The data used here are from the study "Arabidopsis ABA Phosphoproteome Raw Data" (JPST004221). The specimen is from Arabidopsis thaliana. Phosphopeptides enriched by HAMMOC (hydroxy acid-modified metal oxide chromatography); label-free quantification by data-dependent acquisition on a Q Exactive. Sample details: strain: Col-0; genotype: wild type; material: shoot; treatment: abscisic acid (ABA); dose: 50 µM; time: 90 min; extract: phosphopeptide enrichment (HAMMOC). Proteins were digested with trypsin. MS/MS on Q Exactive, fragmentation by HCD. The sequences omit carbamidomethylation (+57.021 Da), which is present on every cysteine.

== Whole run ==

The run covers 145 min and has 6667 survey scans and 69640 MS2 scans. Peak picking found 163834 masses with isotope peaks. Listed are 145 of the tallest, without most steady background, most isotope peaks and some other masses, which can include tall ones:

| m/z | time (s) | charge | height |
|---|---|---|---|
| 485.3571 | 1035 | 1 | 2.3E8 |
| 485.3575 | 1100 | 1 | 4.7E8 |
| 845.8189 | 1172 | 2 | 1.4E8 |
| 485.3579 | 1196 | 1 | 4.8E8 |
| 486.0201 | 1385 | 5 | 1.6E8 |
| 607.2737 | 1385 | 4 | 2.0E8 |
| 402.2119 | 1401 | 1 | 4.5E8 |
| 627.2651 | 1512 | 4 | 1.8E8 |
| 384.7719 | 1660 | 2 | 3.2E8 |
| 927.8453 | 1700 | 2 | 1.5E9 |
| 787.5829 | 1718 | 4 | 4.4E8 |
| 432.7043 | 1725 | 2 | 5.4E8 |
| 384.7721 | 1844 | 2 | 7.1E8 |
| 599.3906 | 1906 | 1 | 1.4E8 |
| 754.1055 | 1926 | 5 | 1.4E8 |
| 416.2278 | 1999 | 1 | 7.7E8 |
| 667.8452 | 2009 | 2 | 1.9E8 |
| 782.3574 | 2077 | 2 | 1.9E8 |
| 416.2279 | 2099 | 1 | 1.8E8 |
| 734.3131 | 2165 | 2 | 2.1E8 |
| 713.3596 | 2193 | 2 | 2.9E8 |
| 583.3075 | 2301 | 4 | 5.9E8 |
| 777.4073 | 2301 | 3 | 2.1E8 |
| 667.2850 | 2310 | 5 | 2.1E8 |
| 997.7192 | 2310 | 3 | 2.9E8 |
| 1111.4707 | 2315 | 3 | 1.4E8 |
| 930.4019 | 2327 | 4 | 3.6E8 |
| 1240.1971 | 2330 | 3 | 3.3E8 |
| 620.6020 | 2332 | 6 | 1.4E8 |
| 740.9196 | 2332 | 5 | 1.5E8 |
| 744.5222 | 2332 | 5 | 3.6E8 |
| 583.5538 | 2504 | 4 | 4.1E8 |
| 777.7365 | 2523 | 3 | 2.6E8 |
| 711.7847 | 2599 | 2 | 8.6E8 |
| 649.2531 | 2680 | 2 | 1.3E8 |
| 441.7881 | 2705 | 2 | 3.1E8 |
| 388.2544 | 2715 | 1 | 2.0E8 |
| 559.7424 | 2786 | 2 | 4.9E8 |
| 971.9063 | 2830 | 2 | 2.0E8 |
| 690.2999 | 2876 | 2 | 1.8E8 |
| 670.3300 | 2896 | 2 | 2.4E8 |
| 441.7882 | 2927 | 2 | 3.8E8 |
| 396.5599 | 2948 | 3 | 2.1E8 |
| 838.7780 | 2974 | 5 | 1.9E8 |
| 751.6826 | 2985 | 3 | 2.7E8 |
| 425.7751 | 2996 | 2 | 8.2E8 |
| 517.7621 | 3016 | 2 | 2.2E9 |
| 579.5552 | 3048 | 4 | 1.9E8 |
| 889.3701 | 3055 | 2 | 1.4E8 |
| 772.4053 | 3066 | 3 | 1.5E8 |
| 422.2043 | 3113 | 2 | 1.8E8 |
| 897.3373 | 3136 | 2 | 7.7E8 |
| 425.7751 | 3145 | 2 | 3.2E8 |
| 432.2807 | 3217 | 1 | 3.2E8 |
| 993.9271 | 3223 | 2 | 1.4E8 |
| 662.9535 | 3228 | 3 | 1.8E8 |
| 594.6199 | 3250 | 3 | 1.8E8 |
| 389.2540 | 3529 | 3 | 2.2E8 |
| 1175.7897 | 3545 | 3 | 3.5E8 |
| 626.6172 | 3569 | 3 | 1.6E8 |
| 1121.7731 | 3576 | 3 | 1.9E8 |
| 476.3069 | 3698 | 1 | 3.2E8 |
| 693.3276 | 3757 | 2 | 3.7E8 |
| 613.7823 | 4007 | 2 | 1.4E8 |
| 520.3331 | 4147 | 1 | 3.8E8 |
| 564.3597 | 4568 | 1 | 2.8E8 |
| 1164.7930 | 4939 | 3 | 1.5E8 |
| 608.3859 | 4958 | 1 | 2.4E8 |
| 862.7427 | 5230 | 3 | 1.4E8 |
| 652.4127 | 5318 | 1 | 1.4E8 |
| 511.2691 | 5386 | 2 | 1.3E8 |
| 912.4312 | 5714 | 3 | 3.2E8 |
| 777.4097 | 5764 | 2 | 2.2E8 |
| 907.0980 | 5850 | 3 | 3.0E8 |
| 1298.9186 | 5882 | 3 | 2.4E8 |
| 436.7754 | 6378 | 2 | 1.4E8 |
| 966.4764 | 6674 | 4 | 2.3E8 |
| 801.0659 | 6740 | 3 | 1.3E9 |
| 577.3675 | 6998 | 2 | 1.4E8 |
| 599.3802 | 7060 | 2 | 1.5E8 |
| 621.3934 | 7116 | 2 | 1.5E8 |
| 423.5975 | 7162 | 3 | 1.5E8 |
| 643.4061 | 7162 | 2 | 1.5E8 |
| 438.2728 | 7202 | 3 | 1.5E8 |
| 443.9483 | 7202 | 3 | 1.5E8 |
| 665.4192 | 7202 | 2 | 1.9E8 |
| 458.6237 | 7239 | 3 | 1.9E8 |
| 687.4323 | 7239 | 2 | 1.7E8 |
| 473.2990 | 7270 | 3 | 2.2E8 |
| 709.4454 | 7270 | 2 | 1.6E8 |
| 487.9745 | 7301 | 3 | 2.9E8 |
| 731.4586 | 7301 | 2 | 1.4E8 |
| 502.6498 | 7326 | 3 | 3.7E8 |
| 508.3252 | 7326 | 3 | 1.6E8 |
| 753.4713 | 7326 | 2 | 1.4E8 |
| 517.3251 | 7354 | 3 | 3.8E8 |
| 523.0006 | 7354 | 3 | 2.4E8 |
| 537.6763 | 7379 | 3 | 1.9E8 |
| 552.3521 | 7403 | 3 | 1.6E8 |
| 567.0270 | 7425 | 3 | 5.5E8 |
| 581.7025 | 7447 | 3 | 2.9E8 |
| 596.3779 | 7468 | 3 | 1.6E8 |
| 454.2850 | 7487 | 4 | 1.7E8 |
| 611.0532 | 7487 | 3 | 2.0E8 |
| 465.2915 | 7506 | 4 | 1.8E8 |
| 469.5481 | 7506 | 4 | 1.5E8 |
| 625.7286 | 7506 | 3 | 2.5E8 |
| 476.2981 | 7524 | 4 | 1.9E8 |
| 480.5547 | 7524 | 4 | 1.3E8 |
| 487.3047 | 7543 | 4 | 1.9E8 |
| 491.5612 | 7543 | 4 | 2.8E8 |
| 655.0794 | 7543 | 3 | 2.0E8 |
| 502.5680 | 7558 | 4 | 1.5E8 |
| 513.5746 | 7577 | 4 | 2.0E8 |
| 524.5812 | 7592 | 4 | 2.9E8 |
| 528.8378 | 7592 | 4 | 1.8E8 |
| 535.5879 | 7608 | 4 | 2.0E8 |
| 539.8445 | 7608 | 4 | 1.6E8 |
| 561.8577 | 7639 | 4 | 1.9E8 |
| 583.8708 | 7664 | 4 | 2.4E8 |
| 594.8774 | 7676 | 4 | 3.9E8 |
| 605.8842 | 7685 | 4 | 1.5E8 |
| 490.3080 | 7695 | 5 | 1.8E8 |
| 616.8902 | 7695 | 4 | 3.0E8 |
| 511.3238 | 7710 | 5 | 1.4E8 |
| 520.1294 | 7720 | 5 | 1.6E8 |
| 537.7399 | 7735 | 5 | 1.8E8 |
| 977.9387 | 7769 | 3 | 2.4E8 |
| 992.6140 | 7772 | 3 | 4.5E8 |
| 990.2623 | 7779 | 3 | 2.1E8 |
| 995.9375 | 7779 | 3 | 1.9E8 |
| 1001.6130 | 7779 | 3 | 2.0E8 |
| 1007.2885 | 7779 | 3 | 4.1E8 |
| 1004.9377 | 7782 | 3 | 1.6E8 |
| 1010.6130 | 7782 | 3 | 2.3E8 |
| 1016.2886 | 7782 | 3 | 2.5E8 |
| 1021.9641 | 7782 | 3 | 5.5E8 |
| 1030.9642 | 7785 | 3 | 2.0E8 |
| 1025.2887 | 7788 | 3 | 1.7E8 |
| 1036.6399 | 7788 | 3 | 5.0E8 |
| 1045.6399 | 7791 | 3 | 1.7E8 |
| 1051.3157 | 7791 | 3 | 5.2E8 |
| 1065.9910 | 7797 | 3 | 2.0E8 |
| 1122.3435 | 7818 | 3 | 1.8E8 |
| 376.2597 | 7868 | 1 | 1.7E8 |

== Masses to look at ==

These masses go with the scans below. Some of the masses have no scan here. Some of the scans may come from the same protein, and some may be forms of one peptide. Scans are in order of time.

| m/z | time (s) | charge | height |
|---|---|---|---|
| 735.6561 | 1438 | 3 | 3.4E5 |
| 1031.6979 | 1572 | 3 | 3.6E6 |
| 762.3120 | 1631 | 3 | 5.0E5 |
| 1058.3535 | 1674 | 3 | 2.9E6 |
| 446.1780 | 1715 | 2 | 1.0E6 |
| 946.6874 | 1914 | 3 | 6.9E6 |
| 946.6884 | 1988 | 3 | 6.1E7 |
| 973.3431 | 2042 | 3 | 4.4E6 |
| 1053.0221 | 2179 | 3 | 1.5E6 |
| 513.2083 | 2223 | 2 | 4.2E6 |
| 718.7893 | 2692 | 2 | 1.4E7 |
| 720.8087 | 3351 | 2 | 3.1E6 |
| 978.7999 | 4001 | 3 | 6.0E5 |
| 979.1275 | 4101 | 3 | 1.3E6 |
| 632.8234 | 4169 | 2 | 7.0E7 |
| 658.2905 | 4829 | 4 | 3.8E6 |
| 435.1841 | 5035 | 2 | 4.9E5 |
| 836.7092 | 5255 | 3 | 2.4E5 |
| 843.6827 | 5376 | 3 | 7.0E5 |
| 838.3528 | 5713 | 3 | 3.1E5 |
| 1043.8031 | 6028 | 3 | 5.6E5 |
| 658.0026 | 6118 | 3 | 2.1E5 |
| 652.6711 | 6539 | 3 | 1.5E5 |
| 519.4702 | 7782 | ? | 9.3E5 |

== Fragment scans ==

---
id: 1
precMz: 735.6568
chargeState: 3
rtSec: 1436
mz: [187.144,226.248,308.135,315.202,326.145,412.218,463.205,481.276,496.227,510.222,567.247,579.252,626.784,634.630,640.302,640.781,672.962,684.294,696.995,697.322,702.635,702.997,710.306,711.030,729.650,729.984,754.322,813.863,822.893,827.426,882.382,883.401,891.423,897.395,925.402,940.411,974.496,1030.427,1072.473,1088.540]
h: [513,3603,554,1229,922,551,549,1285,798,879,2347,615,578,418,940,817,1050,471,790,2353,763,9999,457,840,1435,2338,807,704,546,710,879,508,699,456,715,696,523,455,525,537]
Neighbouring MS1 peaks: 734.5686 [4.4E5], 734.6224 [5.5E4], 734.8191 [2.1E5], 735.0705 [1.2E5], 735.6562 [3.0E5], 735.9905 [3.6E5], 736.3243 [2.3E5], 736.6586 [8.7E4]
Interpretation: TSHHYQQHNFSSATPS[Phospho]PAK
Posterior probability: 98%
Fragment assignments: y(3) 315.202 | y(5) 579.252 | y(9) 925.402 | y(10) 1072.473 | y(16)++ 940.411 | y(17)+++ 672.962 | b(3) 326.145 | b(4) 463.205 | b(6) 754.322 | b(7) 882.382 | b(8)++ 510.222 | b(9)++ 567.247 | b(10)++ 640.781 | b(11)++ 684.294 | b(14)++ 813.863 | y(5)-H3PO4 481.276 | y(9)-H3PO4 827.426 | y(10)-H3PO4 974.496 | y(11)-H3PO4 1088.540 | y(15)-H3PO4++ 822.893 | y(16)-H3PO4++ 891.423 | b(3)-H2O 308.135 | prec-H3PO4+++ 702.997 | prec-H2O+++ 729.650 | prec-NH3+++ 729.984

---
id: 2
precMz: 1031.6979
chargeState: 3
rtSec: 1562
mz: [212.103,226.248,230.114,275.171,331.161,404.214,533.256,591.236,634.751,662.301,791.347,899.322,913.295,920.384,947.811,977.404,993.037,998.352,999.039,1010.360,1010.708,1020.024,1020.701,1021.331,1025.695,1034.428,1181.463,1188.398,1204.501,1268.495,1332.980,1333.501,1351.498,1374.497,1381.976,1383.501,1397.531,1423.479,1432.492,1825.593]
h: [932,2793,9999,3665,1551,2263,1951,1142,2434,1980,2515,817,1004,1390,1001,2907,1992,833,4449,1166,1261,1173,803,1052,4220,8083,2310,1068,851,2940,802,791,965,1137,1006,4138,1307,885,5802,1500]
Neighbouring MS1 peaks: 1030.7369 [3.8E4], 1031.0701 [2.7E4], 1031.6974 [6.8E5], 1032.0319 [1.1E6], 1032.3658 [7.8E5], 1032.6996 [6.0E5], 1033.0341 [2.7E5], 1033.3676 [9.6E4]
Interpretation: TQTEEEAEHES[Phospho]DDDESM[Oxidation]GGEEEEEAGK
Posterior probability: 99%
Fragment assignments: y(3) 275.171 | y(4) 404.214 | y(5) 533.256 | y(6) 662.301 | y(7) 791.347 | y(8) 920.384 | y(9) 977.404 | y(10) 1034.428 | y(11) 1181.463 | y(11)++ 591.236 | y(12) 1268.495 | y(12)++ 634.751 | y(13) 1397.531 | y(21)++ 1188.398 | y(24)++ 1381.976 | y(25)++ 1432.492 | b(2) 230.114 | b(3) 331.161 | b(15) 1825.593 | b(15)++ 913.295 | y(12)-CH4SO 1204.501 | y(24)-H3PO4++ 1332.980 | y(25)-H3PO4++ 1383.501 | y(25)-H2O++ 1423.479 | b(2)-H2O 212.103 | b(16)-H2O++ 947.811 | b(17)-H2O++ 1021.331 | prec-H3PO4+++ 999.039 | prec-CH4SO+++ 1010.360 | prec-H2O+++ 1025.695

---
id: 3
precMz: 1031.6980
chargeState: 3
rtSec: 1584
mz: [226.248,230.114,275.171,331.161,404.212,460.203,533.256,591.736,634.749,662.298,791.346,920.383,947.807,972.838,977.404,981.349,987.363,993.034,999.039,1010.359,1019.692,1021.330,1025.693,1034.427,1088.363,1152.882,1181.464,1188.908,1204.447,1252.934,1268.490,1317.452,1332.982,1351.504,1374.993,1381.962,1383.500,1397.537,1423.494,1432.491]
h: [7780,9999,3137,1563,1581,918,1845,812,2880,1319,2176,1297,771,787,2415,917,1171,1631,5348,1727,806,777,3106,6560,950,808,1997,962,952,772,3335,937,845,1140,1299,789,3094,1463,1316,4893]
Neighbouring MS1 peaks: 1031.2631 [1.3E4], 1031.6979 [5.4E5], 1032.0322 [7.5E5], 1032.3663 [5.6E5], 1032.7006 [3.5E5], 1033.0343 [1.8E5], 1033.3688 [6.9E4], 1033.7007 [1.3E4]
The same precursor as scan 2 and at about the same time. Shared peaks include that scan's y(9), y(10), y(11), y(12), y(12)++, y(13), y(24)++ and y(25)++.
Interpretation: TQTEEEAEHES[Phospho]DDDESM[Oxidation]GGEEEEEAGK
Posterior probability: 99%
Fragment assignments: y(3) 275.171 | y(4) 404.212 | y(5) 533.256 | y(6) 662.298 | y(7) 791.346 | y(8) 920.383 | y(9) 977.404 | y(10) 1034.427 | y(11) 1181.464 | y(12) 1268.490 | y(12)++ 634.749 | y(13) 1397.537 | y(19)++ 1088.363 | y(20)++ 1152.882 | y(23)++ 1317.452 | y(24)++ 1381.962 | y(25)++ 1432.491 | b(2) 230.114 | b(3) 331.161 | b(4) 460.203 | y(24)-H3PO4++ 1332.982 | y(25)-H3PO4++ 1383.500 | y(25)-H2O++ 1423.494 | b(16)-H2O++ 947.807 | b(17)-H3PO4++ 981.349 | b(17)-H2O++ 1021.330 | prec-H3PO4+++ 999.039 | prec-CH4SO+++ 1010.359 | prec-H2O+++ 1025.693

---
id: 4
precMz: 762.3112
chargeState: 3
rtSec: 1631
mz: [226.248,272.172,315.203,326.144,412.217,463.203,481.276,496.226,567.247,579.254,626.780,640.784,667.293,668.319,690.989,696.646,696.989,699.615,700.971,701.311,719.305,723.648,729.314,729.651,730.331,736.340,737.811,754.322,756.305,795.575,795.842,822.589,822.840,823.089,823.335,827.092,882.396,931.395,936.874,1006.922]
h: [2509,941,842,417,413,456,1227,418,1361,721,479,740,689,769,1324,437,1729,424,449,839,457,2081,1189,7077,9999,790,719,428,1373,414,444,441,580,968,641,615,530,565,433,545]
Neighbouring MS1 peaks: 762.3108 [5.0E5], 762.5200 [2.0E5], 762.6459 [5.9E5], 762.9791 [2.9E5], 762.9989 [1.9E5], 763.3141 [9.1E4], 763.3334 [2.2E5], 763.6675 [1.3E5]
Interpretation: TSHHYQQHNFSSAT[Phospho]PS[Phospho]PAK
Posterior probability: 35%
Not ruled out: TSHHYQQHNFSS[Phospho]ATPS[Phospho]PAK (30%); TSHHYQQHNFS[Phospho]SATPS[Phospho]PAK (20%)
Fragment assignments, assuming the first: y(3) 315.203 | y(5) 579.254 | y(17)+++ 699.615 | b(3) 326.144 | b(4) 463.203 | b(6) 754.322 | b(7) 882.396 | b(9)++ 567.247 | b(10)++ 640.784 | y(5)-H3PO4 481.276 | y(16)-H3PO4++ 931.395 | b(12)-NH3++ 719.305 | b(16)-H3PO4++ 936.874 | prec-H3PO4+++ 729.651 | prec-H2O+++ 756.305

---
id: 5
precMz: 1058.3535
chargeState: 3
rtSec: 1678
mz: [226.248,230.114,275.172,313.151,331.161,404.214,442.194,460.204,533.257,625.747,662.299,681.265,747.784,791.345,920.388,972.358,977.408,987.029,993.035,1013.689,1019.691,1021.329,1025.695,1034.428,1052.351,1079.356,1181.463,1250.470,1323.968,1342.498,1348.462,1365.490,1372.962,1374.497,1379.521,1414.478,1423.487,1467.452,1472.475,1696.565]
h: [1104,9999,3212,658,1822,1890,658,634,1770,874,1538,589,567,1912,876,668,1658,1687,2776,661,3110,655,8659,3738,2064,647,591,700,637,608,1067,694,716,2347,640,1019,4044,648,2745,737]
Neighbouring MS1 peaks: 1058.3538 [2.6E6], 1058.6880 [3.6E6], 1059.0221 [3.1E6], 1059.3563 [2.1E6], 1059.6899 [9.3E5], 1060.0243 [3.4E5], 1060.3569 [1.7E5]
Relative to scan 3, the neutral mass is about 79.97 Da heavier. Recurring here: scan 3's y(4), y(5), y(6), y(7), y(8), y(9), y(10) and y(11). Moved by the same mass, divided by the ion's charge: scan 3's y(12) to 1348.462, y(25)++ to 1472.475.
Interpretation: TQTEEEAEHES[Phospho]DDDES[Phospho]M[Oxidation]GGEEEEEAGK
Posterior probability: 99%
Fragment assignments: y(3) 275.172 | y(4) 404.214 | y(5) 533.257 | y(6) 662.299 | y(7) 791.345 | y(8) 920.388 | y(9) 977.408 | y(10) 1034.428 | y(11) 1181.463 | y(12) 1348.462 | y(25)++ 1472.475 | b(2) 230.114 | b(3) 331.161 | b(4) 460.204 | b(14) 1696.565 | y(12)-H3PO4++ 625.747 | y(13)-H3PO4 1379.521 | y(14)-H3PO4++ 747.784 | y(19)-H3PO4++ 1079.356 | y(24)-H3PO4++ 1372.962 | y(25)-H3PO4++ 1423.487 | b(3)-H2O 313.151 | b(4)-H2O 442.194 | b(17)-H3PO4++ 1021.329 | prec-H3PO4+++ 1025.695 | prec-H2O+++ 1052.351

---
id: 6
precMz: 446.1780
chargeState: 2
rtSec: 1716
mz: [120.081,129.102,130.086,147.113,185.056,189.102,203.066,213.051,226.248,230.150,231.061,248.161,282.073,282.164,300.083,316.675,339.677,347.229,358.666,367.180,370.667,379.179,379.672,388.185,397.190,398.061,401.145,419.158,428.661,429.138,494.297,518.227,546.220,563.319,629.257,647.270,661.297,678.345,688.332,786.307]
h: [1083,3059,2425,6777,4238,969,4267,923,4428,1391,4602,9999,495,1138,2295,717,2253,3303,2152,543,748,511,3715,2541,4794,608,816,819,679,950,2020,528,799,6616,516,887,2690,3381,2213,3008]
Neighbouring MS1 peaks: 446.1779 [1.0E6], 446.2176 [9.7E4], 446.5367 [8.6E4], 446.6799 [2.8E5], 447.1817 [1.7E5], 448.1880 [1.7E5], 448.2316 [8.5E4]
Interpretation: DDS[Phospho]FVTK
Posterior probability: 99%
Fragment assignments: y(1) 147.113 | y(2) 248.161 | y(3) 347.229 | y(4) 494.297 | y(5) 661.297 | b(2) 231.061 | b(3) 398.061 | y(1)-H2O 129.102 | y(1)-NH3 130.086 | y(2)-H2O 230.150 | y(5)-H3PO4 563.319 | y(5)-H3PO4++ 282.164 | y(6)-H3PO4 678.345 | y(6)-H3PO4++ 339.677 | b(2)-H2O 213.051 | b(3)-H3PO4 300.083 | b(5)-H3PO4 546.220 | b(6)-H3PO4 647.270 | a(2) 203.066 | prec-H3PO4++ 397.190 | imm. F 120.081

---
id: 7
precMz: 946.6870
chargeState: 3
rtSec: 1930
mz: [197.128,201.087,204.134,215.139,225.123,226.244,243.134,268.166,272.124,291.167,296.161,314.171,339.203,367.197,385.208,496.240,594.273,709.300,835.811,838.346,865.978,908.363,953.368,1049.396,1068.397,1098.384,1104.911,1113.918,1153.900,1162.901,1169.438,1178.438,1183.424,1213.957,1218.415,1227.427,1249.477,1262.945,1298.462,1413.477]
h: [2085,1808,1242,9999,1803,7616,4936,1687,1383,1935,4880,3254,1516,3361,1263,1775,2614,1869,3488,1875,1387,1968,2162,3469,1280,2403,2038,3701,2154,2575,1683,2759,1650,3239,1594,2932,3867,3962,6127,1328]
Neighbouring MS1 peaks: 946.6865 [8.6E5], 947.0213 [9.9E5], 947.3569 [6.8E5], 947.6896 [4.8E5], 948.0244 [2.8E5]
Interpretation: ELAAEESDGS[Phospho]VKEDDDDDEDSSESGK
Posterior probability: 55%
Not ruled out: ELAAEES[Phospho]DGSVKEDDDDDEDSSESGK (45%)
Fragment assignments, assuming the first: y(2) 204.134 | y(3) 291.167 | y(6) 594.273 | y(7) 709.300 | y(8) 838.346 | y(9) 953.368 | y(10) 1068.397 | y(11) 1183.424 | y(12) 1298.462 | y(13) 1413.477 | y(15)++ 835.811 | y(20)++ 1098.384 | y(21)++ 1162.901 | y(22)++ 1227.427 | y(23)++ 1262.945 | y(24)+++ 865.978 | b(2) 243.134 | b(3) 314.171 | b(4) 385.208 | y(20)-H3PO4++ 1049.396 | y(21)-H3PO4++ 1113.918 | y(21)-H2O++ 1153.900 | y(22)-H3PO4++ 1178.438 | y(22)-H2O++ 1218.415 | y(23)-H3PO4++ 1213.957 | y(24)-H3PO4++ 1249.477 | b(2)-H2O 225.123 | b(3)-H2O 296.161 | b(4)-H2O 367.197 | b(5)-H2O 496.240 | a(2) 215.139 | internal AE 201.087 | internal AAE 272.124

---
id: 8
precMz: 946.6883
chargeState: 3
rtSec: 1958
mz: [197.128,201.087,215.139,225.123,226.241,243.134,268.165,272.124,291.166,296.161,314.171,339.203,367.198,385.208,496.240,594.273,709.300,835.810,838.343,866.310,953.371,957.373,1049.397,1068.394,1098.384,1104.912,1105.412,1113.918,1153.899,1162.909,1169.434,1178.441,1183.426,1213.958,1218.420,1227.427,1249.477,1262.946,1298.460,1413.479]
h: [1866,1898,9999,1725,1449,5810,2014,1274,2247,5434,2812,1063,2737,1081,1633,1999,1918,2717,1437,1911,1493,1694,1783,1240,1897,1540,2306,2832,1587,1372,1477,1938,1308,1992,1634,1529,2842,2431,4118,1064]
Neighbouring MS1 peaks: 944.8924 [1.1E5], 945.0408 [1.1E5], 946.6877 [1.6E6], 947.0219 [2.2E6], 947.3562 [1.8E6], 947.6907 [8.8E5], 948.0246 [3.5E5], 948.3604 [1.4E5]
Interpretation: ELAAEES[Phospho]DGSVKEDDDDDEDSSESGK
Posterior probability: 90%
Not ruled out: ELAAEESDGS[Phospho]VKEDDDDDEDSSESGK (10%)
Fragment assignments, assuming the first: y(3) 291.166 | y(6) 594.273 | y(7) 709.300 | y(8) 838.343 | y(9) 953.371 | y(10) 1068.394 | y(11) 1183.426 | y(12) 1298.460 | y(13) 1413.479 | y(15)++ 835.810 | y(18)++ 957.373 | y(20)++ 1098.384 | y(21)++ 1162.909 | y(22)++ 1227.427 | y(23)++ 1262.946 | b(2) 243.134 | b(3) 314.171 | b(4) 385.208 | y(20)-H3PO4++ 1049.397 | y(21)-H3PO4++ 1113.918 | y(21)-H2O++ 1153.899 | y(22)-H3PO4++ 1178.441 | y(22)-H2O++ 1218.420 | y(23)-H3PO4++ 1213.958 | y(24)-H3PO4++ 1249.477 | b(2)-H2O 225.123 | b(3)-H2O 296.161 | b(4)-H2O 367.198 | b(5)-H2O 496.240 | a(2) 215.139 | internal AE 201.087 | internal AAE 272.124

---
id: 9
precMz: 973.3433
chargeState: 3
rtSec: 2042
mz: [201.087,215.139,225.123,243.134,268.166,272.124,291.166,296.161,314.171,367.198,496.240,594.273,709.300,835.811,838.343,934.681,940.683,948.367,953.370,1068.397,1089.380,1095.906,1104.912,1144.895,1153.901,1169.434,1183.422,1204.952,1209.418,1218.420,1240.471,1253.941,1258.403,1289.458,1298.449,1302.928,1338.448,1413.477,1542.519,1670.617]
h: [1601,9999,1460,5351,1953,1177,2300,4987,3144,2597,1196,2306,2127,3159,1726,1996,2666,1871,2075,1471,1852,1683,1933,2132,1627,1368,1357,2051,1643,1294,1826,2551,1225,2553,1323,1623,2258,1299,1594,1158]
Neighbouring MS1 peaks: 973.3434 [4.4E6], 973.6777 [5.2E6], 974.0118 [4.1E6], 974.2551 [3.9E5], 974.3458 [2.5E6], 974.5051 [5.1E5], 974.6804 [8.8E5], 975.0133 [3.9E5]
Against scan 8, the neutral mass is about 79.96 Da heavier. Shared peaks include scan 8's y(7), y(8), y(9), y(10), y(11), y(12), y(13) and y(15)++. Shifted by that mass, divided by the ion's charge: scan 8's y(23)++ to 1302.928.
Interpretation: ELAAEES[Phospho]DGS[Phospho]VKEDDDDDEDSSESGK
Posterior probability: 99%
Fragment assignments: y(3) 291.166 | y(6) 594.273 | y(7) 709.300 | y(8) 838.343 | y(9) 953.370 | y(10) 1068.397 | y(11) 1183.422 | y(12) 1298.449 | y(13) 1413.477 | y(14) 1542.519 | y(15) 1670.617 | y(15)++ 835.811 | y(23)++ 1302.928 | y(24)++ 1338.448 | b(2) 243.134 | b(3) 314.171 | y(18)-H3PO4++ 948.367 | y(20)-H3PO4++ 1089.380 | y(21)-H3PO4++ 1153.901 | y(22)-H3PO4++ 1218.420 | y(22)-H2O++ 1258.403 | y(23)-H3PO4++ 1253.941 | y(24)-H3PO4++ 1289.458 | b(2)-H2O 225.123 | b(3)-H2O 296.161 | b(4)-H2O 367.198 | b(5)-H2O 496.240 | a(2) 215.139 | prec-H3PO4+++ 940.683 | internal AE 201.087 | internal AAE 272.124

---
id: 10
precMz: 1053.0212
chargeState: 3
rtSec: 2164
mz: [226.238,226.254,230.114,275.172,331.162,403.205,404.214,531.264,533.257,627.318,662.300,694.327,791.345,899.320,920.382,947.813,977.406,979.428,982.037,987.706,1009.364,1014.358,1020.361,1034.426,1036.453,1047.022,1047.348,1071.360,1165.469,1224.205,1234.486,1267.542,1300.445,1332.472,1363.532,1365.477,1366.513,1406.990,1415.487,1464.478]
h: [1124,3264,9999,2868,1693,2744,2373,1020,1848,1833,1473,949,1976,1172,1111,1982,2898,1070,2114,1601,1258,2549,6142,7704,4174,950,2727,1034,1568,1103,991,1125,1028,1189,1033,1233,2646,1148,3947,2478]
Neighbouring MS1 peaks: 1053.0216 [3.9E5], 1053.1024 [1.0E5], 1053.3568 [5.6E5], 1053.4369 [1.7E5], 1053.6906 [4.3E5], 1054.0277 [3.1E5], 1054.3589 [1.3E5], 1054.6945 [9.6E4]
Relative to scan 5, the neutral mass is about 16.00 Da lighter. The peaks in common include scan 5's y(3), y(4), y(5), y(6), y(7), y(8), y(9) and y(10). Shifted by that mass, divided by the ion's charge: scan 5's y(11) to 1165.469, y(12) to 1332.472, y(25)++ to 1464.478.
Interpretation: TQTEEEAEHES[Phospho]DDDES[Phospho]MGGEEEEEAGK
Posterior probability: 99%
Fragment assignments: y(3) 275.172 | y(4) 404.214 | y(5) 533.257 | y(6) 662.300 | y(7) 791.345 | y(8) 920.382 | y(9) 977.406 | y(10) 1034.426 | y(11) 1165.469 | y(12) 1332.472 | y(25)++ 1464.478 | b(2) 230.114 | b(3) 331.162 | y(12)-H3PO4 1234.486 | y(13)-H3PO4 1363.532 | y(19)-H3PO4++ 1071.360 | y(23)-H3PO4++ 1300.445 | y(25)-H3PO4++ 1415.487 | b(16)-H3PO4++ 947.813 | prec-H3PO4+++ 1020.361 | prec-H2O+++ 1047.022 | prec-NH3+++ 1047.348

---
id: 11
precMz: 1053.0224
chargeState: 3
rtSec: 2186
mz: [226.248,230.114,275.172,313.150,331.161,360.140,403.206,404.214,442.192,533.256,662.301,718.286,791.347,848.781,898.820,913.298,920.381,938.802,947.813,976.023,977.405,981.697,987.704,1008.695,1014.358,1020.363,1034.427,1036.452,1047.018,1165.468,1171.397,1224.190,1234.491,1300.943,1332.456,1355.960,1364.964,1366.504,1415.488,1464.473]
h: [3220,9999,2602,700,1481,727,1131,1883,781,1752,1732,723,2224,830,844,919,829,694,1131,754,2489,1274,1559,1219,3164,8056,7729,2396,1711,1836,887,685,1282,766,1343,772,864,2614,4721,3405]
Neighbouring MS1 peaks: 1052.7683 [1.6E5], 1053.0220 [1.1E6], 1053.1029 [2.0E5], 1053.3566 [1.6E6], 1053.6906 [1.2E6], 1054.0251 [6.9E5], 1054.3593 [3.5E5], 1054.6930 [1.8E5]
The same precursor as scan 10 and at about the same time. Shared peaks include that scan's y(6), y(7), y(8), y(9), y(10), y(11), y(12) and y(25)++.
Interpretation: TQTEEEAEHES[Phospho]DDDES[Phospho]MGGEEEEEAGK
Posterior probability: 99%
Fragment assignments: y(3) 275.172 | y(4) 404.214 | y(5) 533.256 | y(6) 662.301 | y(7) 791.347 | y(8) 920.381 | y(9) 977.405 | y(10) 1034.427 | y(11) 1165.468 | y(12) 1332.456 | y(25)++ 1464.473 | b(2) 230.114 | b(3) 331.161 | b(6) 718.286 | b(14)++ 848.781 | b(15)++ 913.298 | y(12)-H3PO4 1234.491 | y(21)-H3PO4++ 1171.397 | y(24)-H3PO4++ 1364.964 | y(25)-H3PO4++ 1415.488 | b(3)-H2O 313.150 | b(4)-H2O 442.192 | b(16)-H3PO4++ 947.813 | prec-H3PO4+++ 1020.363 | prec-H2O+++ 1047.018 | internal TEE 360.140

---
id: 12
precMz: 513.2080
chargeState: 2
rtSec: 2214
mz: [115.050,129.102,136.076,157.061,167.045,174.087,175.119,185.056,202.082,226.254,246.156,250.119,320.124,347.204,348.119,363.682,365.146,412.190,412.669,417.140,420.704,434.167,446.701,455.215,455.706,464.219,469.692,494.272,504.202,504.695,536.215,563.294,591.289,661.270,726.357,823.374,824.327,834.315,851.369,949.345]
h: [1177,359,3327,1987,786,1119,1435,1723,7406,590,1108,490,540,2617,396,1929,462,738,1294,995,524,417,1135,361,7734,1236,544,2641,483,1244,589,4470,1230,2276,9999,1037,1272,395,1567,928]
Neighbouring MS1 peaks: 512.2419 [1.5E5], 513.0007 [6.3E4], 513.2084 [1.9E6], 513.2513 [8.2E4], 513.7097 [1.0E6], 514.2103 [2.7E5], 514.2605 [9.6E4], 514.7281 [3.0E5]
Interpretation: SNYS[Phospho]FTAR
Posterior probability: 99%
Fragment assignments: y(1) 175.119 | y(2) 246.156 | y(3) 347.204 | y(4) 494.272 | y(5) 661.270 | y(6) 824.327 | y(6)++ 412.669 | y(7)++ 469.692 | b(2) 202.082 | b(3) 365.146 | y(5)-H3PO4 563.294 | y(6)-H3PO4 726.357 | y(6)-H3PO4++ 363.682 | y(7)-H3PO4++ 420.704 | b(2)-NH3 185.056 | b(3)-NH3 348.119 | b(4)-H3PO4 434.167 | a(2) 174.087 | prec-H3PO4++ 464.219 | prec-H2O++ 504.202 | prec-NH3++ 504.695 | imm. Y 136.076

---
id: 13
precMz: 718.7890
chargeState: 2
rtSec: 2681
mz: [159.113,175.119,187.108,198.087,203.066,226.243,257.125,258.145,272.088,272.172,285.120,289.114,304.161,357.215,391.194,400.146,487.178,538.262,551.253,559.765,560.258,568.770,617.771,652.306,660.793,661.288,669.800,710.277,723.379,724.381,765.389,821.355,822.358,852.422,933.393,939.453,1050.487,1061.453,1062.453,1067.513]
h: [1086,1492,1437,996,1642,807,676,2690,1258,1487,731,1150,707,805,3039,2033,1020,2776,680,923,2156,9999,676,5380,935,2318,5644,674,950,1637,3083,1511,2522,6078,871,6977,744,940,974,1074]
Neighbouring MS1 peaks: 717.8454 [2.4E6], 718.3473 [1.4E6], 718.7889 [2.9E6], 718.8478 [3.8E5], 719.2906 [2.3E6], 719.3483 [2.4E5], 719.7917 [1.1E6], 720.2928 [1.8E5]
Interpretation: SDS[Phospho]QSSLNFSER
Posterior probability: 98%
Fragment assignments: y(1) 175.119 | y(2) 304.161 | y(3) 391.194 | y(4) 538.262 | y(5) 652.306 | y(6) 765.389 | y(7) 852.422 | y(8) 939.453 | y(9) 1067.513 | b(2) 203.066 | y(9)-NH3 1050.487 | y(10)-H3PO4++ 568.770 | b(3)-H3PO4 272.088 | b(4)-H3PO4 400.146 | b(5)-H3PO4 487.178 | prec-H3PO4++ 669.800 | prec-NH3++ 710.277

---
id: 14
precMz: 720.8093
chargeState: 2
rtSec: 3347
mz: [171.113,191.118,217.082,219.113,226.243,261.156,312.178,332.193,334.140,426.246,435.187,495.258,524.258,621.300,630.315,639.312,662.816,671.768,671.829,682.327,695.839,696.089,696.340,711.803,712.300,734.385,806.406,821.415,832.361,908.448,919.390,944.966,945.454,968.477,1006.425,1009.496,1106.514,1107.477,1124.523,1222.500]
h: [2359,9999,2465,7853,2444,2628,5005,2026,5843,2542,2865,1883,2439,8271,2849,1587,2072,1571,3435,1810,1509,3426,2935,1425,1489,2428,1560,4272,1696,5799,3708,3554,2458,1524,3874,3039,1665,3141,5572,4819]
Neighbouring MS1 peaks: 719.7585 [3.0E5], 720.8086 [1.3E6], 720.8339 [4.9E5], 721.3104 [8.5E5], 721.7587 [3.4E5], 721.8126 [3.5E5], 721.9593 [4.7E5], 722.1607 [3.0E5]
Interpretation: FADTSSLGS[Phospho]YANK
Posterior probability: 99%
Fragment assignments: y(2) 261.156 | y(3) 332.193 | y(4) 495.258 | y(7) 832.361 | y(8) 919.390 | y(9) 1006.425 | y(10) 1107.477 | y(11) 1222.500 | b(2) 219.113 | b(3) 334.140 | b(4) 435.187 | y(6)-H3PO4 621.300 | y(7)-H3PO4 734.385 | y(8)-H3PO4 821.415 | y(9)-H3PO4 908.448 | y(10)-H3PO4 1009.496 | y(11)-H3PO4 1124.523 | a(2) 191.118 | prec-H2O++ 711.803 | prec-NH3++ 712.300 | internal LG 171.113 | internal DT 217.082

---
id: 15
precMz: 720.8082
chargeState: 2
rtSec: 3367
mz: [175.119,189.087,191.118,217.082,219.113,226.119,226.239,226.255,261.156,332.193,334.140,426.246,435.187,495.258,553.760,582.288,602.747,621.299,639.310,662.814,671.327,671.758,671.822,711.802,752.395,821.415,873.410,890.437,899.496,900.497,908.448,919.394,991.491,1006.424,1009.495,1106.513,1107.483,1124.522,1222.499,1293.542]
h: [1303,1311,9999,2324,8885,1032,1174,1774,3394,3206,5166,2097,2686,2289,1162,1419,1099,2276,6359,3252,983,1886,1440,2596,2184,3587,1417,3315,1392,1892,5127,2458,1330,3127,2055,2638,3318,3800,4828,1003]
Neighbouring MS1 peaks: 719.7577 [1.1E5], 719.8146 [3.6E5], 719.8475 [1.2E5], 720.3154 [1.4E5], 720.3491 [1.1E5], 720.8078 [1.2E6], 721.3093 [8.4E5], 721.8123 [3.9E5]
The same precursor as scan 14 and at about the same time. A modification may sit on another residue here, which would move the fragments between the two sites. Recurring here: scan 14's b(3), b(4), y(2), y(3), y(4), y(8), y(9) and y(11).
Interpretation: FADTSS[Phospho]LGSYANK
Posterior probability: 99%
Fragment assignments: y(2) 261.156 | y(3) 332.193 | y(4) 495.258 | y(5) 582.288 | y(6) 639.310 | y(7) 752.395 | y(8) 919.394 | y(9) 1006.424 | y(11) 1222.499 | y(12) 1293.542 | b(2) 219.113 | b(3) 334.140 | b(4) 435.187 | y(6)-H2O 621.299 | y(8)-H3PO4 821.415 | y(9)-H3PO4 908.448 | y(10)-H3PO4 1009.495 | y(11)-H3PO4 1124.522 | y(11)-H2O++ 602.747 | a(2) 191.118 | prec-H3PO4++ 671.822 | prec-H2O++ 711.802 | internal TS 189.087 | internal DT 217.082

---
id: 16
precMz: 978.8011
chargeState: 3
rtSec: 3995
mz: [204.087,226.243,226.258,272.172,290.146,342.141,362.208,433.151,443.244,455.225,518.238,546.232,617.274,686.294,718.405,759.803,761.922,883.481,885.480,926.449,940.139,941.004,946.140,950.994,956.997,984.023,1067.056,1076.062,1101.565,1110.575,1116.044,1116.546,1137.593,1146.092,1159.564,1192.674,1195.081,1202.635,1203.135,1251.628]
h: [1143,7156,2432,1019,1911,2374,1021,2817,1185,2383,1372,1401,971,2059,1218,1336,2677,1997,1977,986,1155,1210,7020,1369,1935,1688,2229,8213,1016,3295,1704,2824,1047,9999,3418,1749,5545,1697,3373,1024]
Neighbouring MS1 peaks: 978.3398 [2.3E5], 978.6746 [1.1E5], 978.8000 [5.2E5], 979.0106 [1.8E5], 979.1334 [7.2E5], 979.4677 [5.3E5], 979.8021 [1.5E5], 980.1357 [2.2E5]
Interpretation: ASNCIASPS[Phospho]SNGSVSSRPPLPPATTTAAR
Posterior probability: 50%
Not ruled out: ASNCIAS[Phospho]PSSNGSVSSRPPLPPATTTAAR (35%)
Fragment assignments, assuming the first: y(9) 885.480 | y(9)++ 443.244 | y(12) 1192.674 | y(14)++ 718.405 | y(15)++ 761.922 | y(18)++ 883.481 | y(20)++ 984.023 | y(22)++ 1116.044 | y(23)++ 1159.564 | y(24)++ 1195.081 | y(25)++ 1251.628 | b(4) 433.151 | b(5) 546.232 | b(6) 617.274 | y(22)-H3PO4++ 1067.056 | y(23)-H3PO4++ 1110.575 | y(24)-H3PO4++ 1146.092 | y(25)-H3PO4++ 1202.635 | b(7)-H2O 686.294 | a(5) 518.238 | prec-H3PO4+++ 946.140 | y(22)++ M+1 1116.546 | y(25)-H3PO4++ M+1 1203.135

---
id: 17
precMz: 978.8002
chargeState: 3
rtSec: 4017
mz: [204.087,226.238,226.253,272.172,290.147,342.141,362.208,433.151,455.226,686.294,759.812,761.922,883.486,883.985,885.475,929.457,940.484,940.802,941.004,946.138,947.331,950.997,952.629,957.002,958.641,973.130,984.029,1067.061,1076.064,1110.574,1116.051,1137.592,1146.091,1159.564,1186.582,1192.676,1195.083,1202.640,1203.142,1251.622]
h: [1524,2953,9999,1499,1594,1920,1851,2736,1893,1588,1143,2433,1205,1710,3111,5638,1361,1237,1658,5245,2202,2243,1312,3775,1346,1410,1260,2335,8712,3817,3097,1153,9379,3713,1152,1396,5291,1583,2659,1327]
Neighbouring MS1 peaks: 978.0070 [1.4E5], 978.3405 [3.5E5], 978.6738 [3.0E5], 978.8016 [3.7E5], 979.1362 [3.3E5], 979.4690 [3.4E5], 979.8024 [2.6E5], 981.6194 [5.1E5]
Interpretation: ASNCIASPS[Phospho]SNGSVSSRPPLPPATTTAAR
Posterior probability: 50%
Not ruled out: ASNCIAS[Phospho]PSSNGSVSSRPPLPPATTTAAR (25%); ASNCIASPSS[Phospho]NGSVSSRPPLPPATTTAAR (10%)
Fragment assignments, assuming the first: y(9) 885.475 | y(12) 1192.676 | y(15)++ 761.922 | y(18)++ 883.486 | y(20)++ 984.029 | y(22)++ 1116.051 | y(23)++ 1159.564 | y(24)++ 1195.083 | y(25)++ 1251.622 | b(4) 433.151 | y(22)-H3PO4++ 1067.061 | y(23)-H3PO4++ 1110.574 | y(24)-H3PO4++ 1146.091 | y(24)-NH3++ 1186.582 | y(25)-H3PO4++ 1202.640 | b(7)-H2O 686.294 | prec-H3PO4+++ 946.138 | prec-NH3+++ 973.130 | y(18)++ M+1 883.985 | y(25)-H3PO4++ M+1 1203.142

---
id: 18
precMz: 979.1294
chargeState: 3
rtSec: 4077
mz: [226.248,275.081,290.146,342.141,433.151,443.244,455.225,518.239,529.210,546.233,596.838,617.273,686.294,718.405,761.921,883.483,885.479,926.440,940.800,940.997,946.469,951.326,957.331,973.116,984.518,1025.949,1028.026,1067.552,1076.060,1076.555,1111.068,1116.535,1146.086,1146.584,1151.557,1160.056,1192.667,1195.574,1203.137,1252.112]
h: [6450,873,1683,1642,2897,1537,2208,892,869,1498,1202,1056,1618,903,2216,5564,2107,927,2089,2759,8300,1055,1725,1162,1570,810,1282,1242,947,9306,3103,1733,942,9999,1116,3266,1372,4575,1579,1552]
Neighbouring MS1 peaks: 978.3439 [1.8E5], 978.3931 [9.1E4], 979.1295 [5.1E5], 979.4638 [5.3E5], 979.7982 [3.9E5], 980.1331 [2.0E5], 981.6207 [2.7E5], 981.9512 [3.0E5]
Interpretation: ASNCIASPS[Phospho]SN[Deamidated]GSVSSRPPLPPATTTAAR
Posterior probability: 90%
Fragment assignments: y(9) 885.479 | y(9)++ 443.244 | y(12) 1192.667 | y(12)++ 596.838 | y(14)++ 718.405 | y(15)++ 761.921 | y(18)++ 883.483 | y(19)++ 940.997 | y(20)++ 984.518 | y(22)++ 1116.535 | y(23)++ 1160.056 | y(24)++ 1195.574 | y(25)++ 1252.112 | y(27)+++ 926.440 | b(4) 433.151 | b(5) 546.233 | b(6) 617.273 | b(20)++ 1025.949 | y(22)-H3PO4++ 1067.552 | y(23)-H3PO4++ 1111.068 | y(24)-H3PO4++ 1146.584 | b(5)-NH3 529.210 | b(7)-H2O 686.294 | b(9)-NH3 951.326 | a(5) 518.239 | prec-H3PO4+++ 946.469 | prec-H2O+++ 973.116 | internal NC 275.081

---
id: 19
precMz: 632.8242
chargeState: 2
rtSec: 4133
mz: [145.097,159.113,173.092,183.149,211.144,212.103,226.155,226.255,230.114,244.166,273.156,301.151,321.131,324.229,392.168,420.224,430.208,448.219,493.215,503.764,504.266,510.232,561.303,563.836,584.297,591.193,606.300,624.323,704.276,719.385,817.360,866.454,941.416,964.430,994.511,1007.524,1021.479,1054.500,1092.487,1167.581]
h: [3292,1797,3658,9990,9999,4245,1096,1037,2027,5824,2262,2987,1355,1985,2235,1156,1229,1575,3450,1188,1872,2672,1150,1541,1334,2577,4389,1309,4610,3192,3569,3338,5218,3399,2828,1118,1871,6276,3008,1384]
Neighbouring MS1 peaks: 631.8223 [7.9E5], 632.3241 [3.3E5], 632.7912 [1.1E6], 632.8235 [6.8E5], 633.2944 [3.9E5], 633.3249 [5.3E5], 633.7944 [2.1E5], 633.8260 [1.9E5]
Interpretation: unknown

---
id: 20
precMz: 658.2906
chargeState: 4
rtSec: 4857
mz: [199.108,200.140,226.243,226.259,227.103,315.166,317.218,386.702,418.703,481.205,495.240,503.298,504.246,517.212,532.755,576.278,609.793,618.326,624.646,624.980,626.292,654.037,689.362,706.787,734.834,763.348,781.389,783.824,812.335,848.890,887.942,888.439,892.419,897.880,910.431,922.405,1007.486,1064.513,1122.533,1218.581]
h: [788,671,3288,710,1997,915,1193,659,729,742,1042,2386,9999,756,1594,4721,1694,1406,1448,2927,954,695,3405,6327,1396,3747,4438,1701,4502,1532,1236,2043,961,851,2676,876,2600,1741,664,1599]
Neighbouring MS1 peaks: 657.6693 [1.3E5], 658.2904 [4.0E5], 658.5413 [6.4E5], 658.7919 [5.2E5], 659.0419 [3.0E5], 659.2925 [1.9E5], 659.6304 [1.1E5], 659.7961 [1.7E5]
Interpretation: not identified

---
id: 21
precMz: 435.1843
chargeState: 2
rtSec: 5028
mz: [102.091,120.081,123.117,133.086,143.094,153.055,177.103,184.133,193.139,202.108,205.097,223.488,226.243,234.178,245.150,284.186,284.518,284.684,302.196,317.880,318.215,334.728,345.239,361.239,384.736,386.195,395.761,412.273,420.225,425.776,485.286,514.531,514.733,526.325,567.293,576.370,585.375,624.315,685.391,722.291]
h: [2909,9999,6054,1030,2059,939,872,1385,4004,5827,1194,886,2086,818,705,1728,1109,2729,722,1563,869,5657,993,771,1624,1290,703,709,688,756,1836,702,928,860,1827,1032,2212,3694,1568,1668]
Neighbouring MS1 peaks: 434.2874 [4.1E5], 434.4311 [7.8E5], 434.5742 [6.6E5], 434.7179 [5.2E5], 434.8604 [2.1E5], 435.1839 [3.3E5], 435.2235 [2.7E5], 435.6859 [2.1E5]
Interpretation: FGFS[Phospho]FGK
Posterior probability: 99%
Fragment assignments: y(6) 722.291 | b(2) 205.097 | y(4)-H3PO4 420.225 | y(5)-H3PO4 567.293 | y(6)-H3PO4 624.315 | a(2) 177.103 | prec-H3PO4++ 386.195 | imm. F 120.081

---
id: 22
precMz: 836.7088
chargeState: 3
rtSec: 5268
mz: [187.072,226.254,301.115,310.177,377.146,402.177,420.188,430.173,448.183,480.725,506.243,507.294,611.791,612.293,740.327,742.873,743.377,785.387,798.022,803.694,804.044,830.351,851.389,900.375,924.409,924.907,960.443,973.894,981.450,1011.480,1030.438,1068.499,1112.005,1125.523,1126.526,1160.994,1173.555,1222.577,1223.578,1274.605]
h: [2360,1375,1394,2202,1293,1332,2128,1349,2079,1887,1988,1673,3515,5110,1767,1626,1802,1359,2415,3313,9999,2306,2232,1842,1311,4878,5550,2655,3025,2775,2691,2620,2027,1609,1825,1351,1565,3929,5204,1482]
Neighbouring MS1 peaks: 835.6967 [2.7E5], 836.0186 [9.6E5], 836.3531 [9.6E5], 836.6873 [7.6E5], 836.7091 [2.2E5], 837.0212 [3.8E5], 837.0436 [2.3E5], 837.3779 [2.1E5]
Interpretation: T[Phospho]PSGESAQWPLTGGVPSHVDDYK
Posterior probability: 70%
Not ruled out: TPSGES[Phospho]AQWPLTGGVPSHVDDYK (10%); TPS[Phospho]GESAQWPLTGGVPSHVDDYK (10%)
Fragment assignments, assuming the first: y(2) 310.177 | y(8) 960.443 | y(8)++ 480.725 | y(11) 1173.555 | y(12) 1274.605 | y(14)++ 742.873 | b(8)-H3PO4 740.327 | prec-H3PO4+++ 804.044 | y(14)++ M+1 743.377

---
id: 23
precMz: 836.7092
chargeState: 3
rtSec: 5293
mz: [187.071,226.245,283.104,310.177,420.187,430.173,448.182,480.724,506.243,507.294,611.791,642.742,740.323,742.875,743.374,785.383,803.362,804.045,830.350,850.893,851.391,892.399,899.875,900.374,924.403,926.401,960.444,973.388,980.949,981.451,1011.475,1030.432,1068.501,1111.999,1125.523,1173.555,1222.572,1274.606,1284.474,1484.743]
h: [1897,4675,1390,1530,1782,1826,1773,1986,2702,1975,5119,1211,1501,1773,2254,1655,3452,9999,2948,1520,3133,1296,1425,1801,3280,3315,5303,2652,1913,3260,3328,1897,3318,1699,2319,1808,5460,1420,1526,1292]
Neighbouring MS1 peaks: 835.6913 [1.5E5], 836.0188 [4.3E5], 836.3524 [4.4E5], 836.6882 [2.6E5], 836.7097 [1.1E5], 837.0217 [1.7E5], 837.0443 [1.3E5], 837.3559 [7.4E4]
Interpretation: T[Phospho]PSGESAQWPLTGGVPSHVDDYK
Posterior probability: 55%
Not ruled out: TPSGES[Phospho]AQWPLTGGVPSHVDDYK (25%); TPS[Phospho]GESAQWPLTGGVPSHVDDYK (10%)
Fragment assignments, assuming the first: y(2) 310.177 | y(8) 960.444 | y(8)++ 480.724 | y(11) 1173.555 | y(12) 1274.606 | y(14) 1484.743 | y(14)++ 742.875 | b(8)-H3PO4 740.323 | b(9)-H3PO4 926.401 | prec-H3PO4+++ 804.045 | y(14)++ M+1 743.374

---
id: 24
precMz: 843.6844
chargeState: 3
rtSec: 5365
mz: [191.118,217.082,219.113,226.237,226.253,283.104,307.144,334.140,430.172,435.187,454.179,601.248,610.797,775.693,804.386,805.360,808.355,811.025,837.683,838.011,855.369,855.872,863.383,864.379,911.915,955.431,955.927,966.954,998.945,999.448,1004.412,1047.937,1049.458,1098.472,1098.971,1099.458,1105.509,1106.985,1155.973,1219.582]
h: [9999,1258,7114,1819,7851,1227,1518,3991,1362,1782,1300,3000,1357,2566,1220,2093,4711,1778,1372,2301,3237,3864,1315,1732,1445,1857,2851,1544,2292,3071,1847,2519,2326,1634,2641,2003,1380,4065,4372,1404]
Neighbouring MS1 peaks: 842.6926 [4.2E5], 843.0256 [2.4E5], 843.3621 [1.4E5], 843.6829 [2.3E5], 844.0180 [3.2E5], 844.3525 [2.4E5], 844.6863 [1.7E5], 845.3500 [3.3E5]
Compared with scan 14, the neutral mass is about 1088.43 Da heavier. Recurring here: scan 14's b(2), b(3) and b(4).
Interpretation: FADTSSLGS[Phospho]YANKEDYVFM[Oxidation]CK
Posterior probability: 90%
Not ruled out: FADTSS[Phospho]LGSYANKEDYVFM[Oxidation]CK (5%)
Fragment assignments, assuming the first: y(2) 307.144 | y(3) 454.179 | y(4) 601.248 | y(6) 863.383 | y(16)++ 1004.412 | y(17)++ 1047.937 | y(18)++ 1098.472 | y(19)++ 1155.973 | b(2) 219.113 | b(3) 334.140 | b(4) 435.187 | y(14)-H3PO4++ 855.369 | y(15)-H3PO4++ 911.915 | y(16)-H3PO4++ 955.431 | y(17)-H3PO4++ 998.945 | y(18)-H3PO4++ 1049.458 | y(19)-H3PO4++ 1106.985 | a(2) 191.118 | prec-H3PO4+++ 811.025 | prec-H2O+++ 837.683 | prec-NH3+++ 838.011 | internal DT 217.082 | y(14)-H3PO4++ M+1 855.872 | y(16)-H3PO4++ M+1 955.927 | y(17)-H3PO4++ M+1 999.448 | y(18)++ M+1 1098.971

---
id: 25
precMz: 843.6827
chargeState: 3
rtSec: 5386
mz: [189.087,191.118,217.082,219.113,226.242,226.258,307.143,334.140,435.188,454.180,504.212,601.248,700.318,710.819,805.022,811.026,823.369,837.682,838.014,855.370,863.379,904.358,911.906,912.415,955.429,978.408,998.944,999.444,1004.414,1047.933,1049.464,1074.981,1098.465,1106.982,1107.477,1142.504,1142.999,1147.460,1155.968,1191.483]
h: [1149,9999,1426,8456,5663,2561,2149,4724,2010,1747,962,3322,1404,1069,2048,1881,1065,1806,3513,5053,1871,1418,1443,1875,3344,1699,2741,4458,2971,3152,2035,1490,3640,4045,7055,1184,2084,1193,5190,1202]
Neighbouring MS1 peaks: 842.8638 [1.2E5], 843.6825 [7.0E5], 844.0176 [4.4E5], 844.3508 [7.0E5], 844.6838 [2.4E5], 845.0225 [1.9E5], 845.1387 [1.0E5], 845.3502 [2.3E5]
Same precursor as scan 24 and at about the same time. Shared peaks include that scan's y(2), y(3), y(4), y(6), y(16)++, y(17)++, y(18)++ and y(19)++.
Interpretation: FADTSSLGS[Phospho]YANKEDYVFM[Oxidation]CK
Posterior probability: 99%
Fragment assignments: y(2) 307.143 | y(3) 454.180 | y(4) 601.248 | y(5) 700.318 | y(6) 863.379 | y(7) 978.408 | y(11)++ 710.819 | y(14)++ 904.358 | y(16)++ 1004.414 | y(17)++ 1047.933 | y(18)++ 1098.465 | y(19)++ 1155.968 | y(20)++ 1191.483 | b(2) 219.113 | b(3) 334.140 | b(4) 435.188 | y(14)-H3PO4++ 855.370 | y(15)-H3PO4++ 911.906 | y(16)-H3PO4++ 955.429 | y(17)-H3PO4++ 998.944 | y(18)-H3PO4++ 1049.464 | y(19)-H3PO4++ 1106.982 | y(19)-NH3++ 1147.460 | y(20)-H3PO4++ 1142.504 | b(5)-H2O 504.212 | a(2) 191.118 | prec-H3PO4+++ 811.026 | prec-H2O+++ 837.682 | prec-NH3+++ 838.014 | internal TS 189.087 | internal DT 217.082 | y(15)-H3PO4++ M+1 912.415 | y(17)-H3PO4++ M+1 999.444 | y(19)-H3PO4++ M+1 1107.477 | y(20)-H3PO4++ M+1 1142.999

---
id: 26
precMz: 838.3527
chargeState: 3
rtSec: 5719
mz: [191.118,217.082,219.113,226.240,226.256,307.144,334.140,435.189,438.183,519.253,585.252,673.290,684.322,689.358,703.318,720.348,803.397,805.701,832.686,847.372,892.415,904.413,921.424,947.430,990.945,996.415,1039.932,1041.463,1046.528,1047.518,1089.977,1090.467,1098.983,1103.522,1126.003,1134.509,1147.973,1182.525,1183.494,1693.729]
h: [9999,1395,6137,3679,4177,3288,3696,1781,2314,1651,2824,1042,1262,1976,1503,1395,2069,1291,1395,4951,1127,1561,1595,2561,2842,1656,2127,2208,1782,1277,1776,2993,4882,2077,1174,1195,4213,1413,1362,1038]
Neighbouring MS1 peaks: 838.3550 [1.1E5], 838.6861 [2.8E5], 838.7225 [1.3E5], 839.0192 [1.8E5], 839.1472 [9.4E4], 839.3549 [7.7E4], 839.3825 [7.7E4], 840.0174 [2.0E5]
Against scan 25, this peptide measures about 15.99 Da lighter. The peaks in common include scan 25's b(2), b(3), b(4) and y(2). Shifted by that mass, divided by the ion's charge: scan 25's y(3) to 438.183, y(4) to 585.252, y(5) to 684.322, y(6) to 847.372, y(16)++ to 996.415.
Interpretation: FADTSSLGS[Phospho]YANKEDYVFMCK
Posterior probability: 70%
Not ruled out: FADTSS[Phospho]LGSYANKEDYVFMCK (25%)
Fragment assignments, assuming the first: y(2) 307.144 | y(3) 438.183 | y(4) 585.252 | y(5) 684.322 | y(6) 847.372 | y(16)++ 996.415 | y(17)++ 1039.932 | y(18)++ 1090.467 | y(19)++ 1147.973 | y(20)++ 1183.494 | b(2) 219.113 | b(3) 334.140 | b(4) 435.189 | y(14)-H3PO4 1693.729 | y(16)-H3PO4++ 947.430 | y(17)-H3PO4++ 990.945 | y(18)-H3PO4++ 1041.463 | y(19)-H3PO4++ 1098.983 | y(20)-H3PO4++ 1134.509 | a(2) 191.118 | prec-H3PO4+++ 805.701 | prec-NH3+++ 832.686 | internal DT 217.082

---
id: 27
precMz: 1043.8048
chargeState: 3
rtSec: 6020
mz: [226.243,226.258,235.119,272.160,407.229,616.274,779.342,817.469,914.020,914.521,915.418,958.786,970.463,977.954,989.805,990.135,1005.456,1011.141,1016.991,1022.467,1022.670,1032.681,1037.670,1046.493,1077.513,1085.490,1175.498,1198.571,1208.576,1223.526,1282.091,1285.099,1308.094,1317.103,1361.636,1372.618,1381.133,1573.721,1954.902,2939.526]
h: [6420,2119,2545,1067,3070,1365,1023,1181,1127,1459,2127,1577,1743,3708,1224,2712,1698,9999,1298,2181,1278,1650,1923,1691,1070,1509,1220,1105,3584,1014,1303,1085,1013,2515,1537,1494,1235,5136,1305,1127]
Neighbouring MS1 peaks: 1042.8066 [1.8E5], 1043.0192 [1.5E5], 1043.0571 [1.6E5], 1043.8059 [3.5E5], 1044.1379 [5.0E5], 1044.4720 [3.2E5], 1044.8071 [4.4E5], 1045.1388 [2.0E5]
Interpretation: TGIQS[Phospho]M[Oxidation]PNLHPHFPDYLDNFASGSPYK
Posterior probability: 80%
Not ruled out: T[Phospho]GIQSM[Oxidation]PNLHPHFPDYLDNFASGSPYK (10%)
Fragment assignments, assuming the first: y(3) 407.229 | y(9) 970.463 | y(10) 1085.490 | y(11) 1198.571 | y(12) 1361.636 | y(14) 1573.721 | y(17) 1954.902 | y(17)++ 977.954 | y(21)++ 1208.576 | y(22)++ 1282.091 | b(3) 272.160 | b(10) 1175.498 | b(6)-H3PO4 616.274 | b(10)-H3PO4 1077.513 | prec-H3PO4+++ 1011.141 | prec-CH4SO+++ 1022.467 | internal HP 235.119

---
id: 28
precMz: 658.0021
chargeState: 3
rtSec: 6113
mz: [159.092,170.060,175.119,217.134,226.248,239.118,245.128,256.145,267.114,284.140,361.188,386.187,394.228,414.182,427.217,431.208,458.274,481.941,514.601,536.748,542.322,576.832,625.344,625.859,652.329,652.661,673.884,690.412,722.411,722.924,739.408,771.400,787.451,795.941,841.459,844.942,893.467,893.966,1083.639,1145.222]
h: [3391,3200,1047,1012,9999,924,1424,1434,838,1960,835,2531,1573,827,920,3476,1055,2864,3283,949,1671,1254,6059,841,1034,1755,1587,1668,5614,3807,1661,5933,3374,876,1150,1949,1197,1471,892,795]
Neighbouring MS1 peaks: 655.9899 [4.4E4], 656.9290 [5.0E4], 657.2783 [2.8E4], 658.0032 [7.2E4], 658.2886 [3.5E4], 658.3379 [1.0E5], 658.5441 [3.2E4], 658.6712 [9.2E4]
Interpretation: WPFPPPS[Phospho]PAKPIM[Oxidation]AALR
Posterior probability: 99%
Fragment assignments: y(1) 175.119 | y(7) 787.451 | y(7)++ 394.228 | y(8)++ 458.274 | y(10) 1083.639 | y(10)++ 542.322 | y(14)++ 771.400 | y(14)+++ 514.601 | y(15)++ 844.942 | y(16)++ 893.467 | b(2) 284.140 | b(3) 431.208 | y(11)-H3PO4++ 576.832 | y(13)-H3PO4++ 673.884 | y(14)-H3PO4++ 722.411 | y(15)-H3PO4++ 795.941 | a(2) 256.145 | prec-H3PO4+++ 625.344 | prec-NH3+++ 652.329 | internal PF-CO 217.134 | internal PF 245.128 | imm. W 159.092 | prec-NH3+++ M+1 652.661 | y(16)++ M+1 893.966

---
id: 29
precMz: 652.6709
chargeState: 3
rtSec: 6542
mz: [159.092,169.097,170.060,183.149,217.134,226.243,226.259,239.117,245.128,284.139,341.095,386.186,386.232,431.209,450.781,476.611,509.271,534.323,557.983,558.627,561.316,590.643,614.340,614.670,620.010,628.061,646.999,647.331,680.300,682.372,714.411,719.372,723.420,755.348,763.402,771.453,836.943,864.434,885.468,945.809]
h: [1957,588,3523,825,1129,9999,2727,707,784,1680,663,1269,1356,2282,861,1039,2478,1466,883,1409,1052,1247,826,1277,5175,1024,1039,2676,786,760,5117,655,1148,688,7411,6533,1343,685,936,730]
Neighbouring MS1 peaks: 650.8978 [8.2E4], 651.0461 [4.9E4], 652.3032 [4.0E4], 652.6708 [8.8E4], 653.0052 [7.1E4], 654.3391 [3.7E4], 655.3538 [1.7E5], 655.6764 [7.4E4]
Against scan 28, the neutral mass is about 15.99 Da lighter. The peaks in common include scan 28's b(2) and b(3). Shifted by that mass, divided by the ion's charge: that scan's y(7) to 771.453, y(7)++ to 386.232, y(10)++ to 534.323, y(14)++ to 763.402, y(14)+++ to 509.271.
Interpretation: WPFPPPS[Phospho]PAKPIMAALR
Posterior probability: 90%
Fragment assignments: y(5) 561.316 | y(7) 771.453 | y(7)++ 386.232 | y(10)++ 534.323 | y(14)++ 763.402 | y(14)+++ 509.271 | y(15)++ 836.943 | y(16)++ 885.468 | y(16)+++ 590.643 | b(2) 284.139 | b(3) 431.209 | y(14)-H3PO4++ 714.411 | b(13)-NH3++ 755.348 | prec-H3PO4+++ 620.010 | prec-NH3+++ 646.999 | internal PA 169.097 | internal PF-CO 217.134 | internal PF 245.128 | imm. W 159.092

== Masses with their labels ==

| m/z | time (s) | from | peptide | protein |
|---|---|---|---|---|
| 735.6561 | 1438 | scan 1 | TSHHYQQHNFSSATPS[Phospho]PAK | IQD17 |
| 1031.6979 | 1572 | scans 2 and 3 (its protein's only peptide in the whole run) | TQTEEEAEHES[Phospho]DDDESM[Oxidation]GGEEEEEAGK | NSN1 (rests on one peptide) |
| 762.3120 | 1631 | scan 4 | TSHHYQQHNFSSAT[Phospho]PS[Phospho]PAK (site uncertain) | IQD17 |
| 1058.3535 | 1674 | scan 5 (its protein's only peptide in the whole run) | TQTEEEAEHES[Phospho]DDDES[Phospho]M[Oxidation]GGEEEEEAGK | NSN1 (rests on one peptide) |
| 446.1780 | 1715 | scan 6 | DDS[Phospho]FVTK | PIRL4 |
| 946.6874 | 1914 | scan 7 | ELAAEESDGS[Phospho]VKEDDDDDEDSSESGK (site uncertain) | CAC3 |
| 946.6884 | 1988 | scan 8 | ELAAEES[Phospho]DGSVKEDDDDDEDSSESGK (site uncertain) | CAC3 |
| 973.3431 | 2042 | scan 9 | ELAAEES[Phospho]DGS[Phospho]VKEDDDDDEDSSESGK | CAC3 |
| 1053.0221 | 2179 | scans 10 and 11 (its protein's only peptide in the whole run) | TQTEEEAEHES[Phospho]DDDES[Phospho]MGGEEEEEAGK | NSN1 (rests on one peptide) |
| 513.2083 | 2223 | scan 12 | SNYS[Phospho]FTAR | IQD17 (or a close relative) |
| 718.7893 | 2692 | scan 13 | SDS[Phospho]QSSLNFSER | PIRL4 |
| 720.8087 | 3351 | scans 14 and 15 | FADTSS[Phospho]LGSYANK | At4g24290 |
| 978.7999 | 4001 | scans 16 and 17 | ASNCIASPS[Phospho]SNGSVSSRPPLPPATTTAAR (site uncertain) | PIRL4 |
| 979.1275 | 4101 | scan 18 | ASNCIASPS[Phospho]SN[Deamidated]GSVSSRPPLPPATTTAAR | PIRL4 |
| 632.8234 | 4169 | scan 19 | unassigned | - |
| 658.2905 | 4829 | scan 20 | unassigned | - |
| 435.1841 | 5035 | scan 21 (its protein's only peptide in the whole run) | FGFS[Phospho]FGK | LHCB4.3 (rests on one peptide) |
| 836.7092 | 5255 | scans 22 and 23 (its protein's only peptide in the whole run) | T[Phospho]PSGESAQWPLTGGVPSHVDDYK (site uncertain) | TMS (rests on one peptide) |
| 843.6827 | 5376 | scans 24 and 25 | FADTSSLGS[Phospho]YANKEDYVFM[Oxidation]CK | At4g24290 |
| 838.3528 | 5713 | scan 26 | FADTSSLGS[Phospho]YANKEDYVFMCK (site uncertain) | At4g24290 |
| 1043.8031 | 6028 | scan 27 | TGIQS[Phospho]M[Oxidation]PNLHPHFPDYLDNFASGSPYK (site uncertain) | ML4 |
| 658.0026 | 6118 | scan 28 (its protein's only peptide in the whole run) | WPFPPPS[Phospho]PAKPIM[Oxidation]AALR | CRK4 (or a close relative) (rests on one peptide) |
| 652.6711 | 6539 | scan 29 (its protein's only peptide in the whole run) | WPFPPPS[Phospho]PAKPIMAALR | CRK4 (or a close relative) (rests on one peptide) |
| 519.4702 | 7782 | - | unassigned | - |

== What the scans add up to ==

- Scans 1, 4 and 12: 2 peptides of Protein IQ-DOMAIN 17 (IQD17, F4JHN2). These scans cover residues 356-374 and 406-413 of its 534 residues. 1 of the peptides could also come from a close relative.
- Scans 6, 13, 16, 17 and 18: 3 peptides of Plant intracellular Ras-group-related LRR protein 4 (PIRL4, Q9SVW8). These scans cover residues 113-153 and 165-171 of its 549 residues.
- Scans 14, 15, 24, 25 and 26: 2 peptides of MACPF domain-containing protein At4g24290 (At4g24290, Q9STW5). These scans cover residues 245-265 of its 606 residues.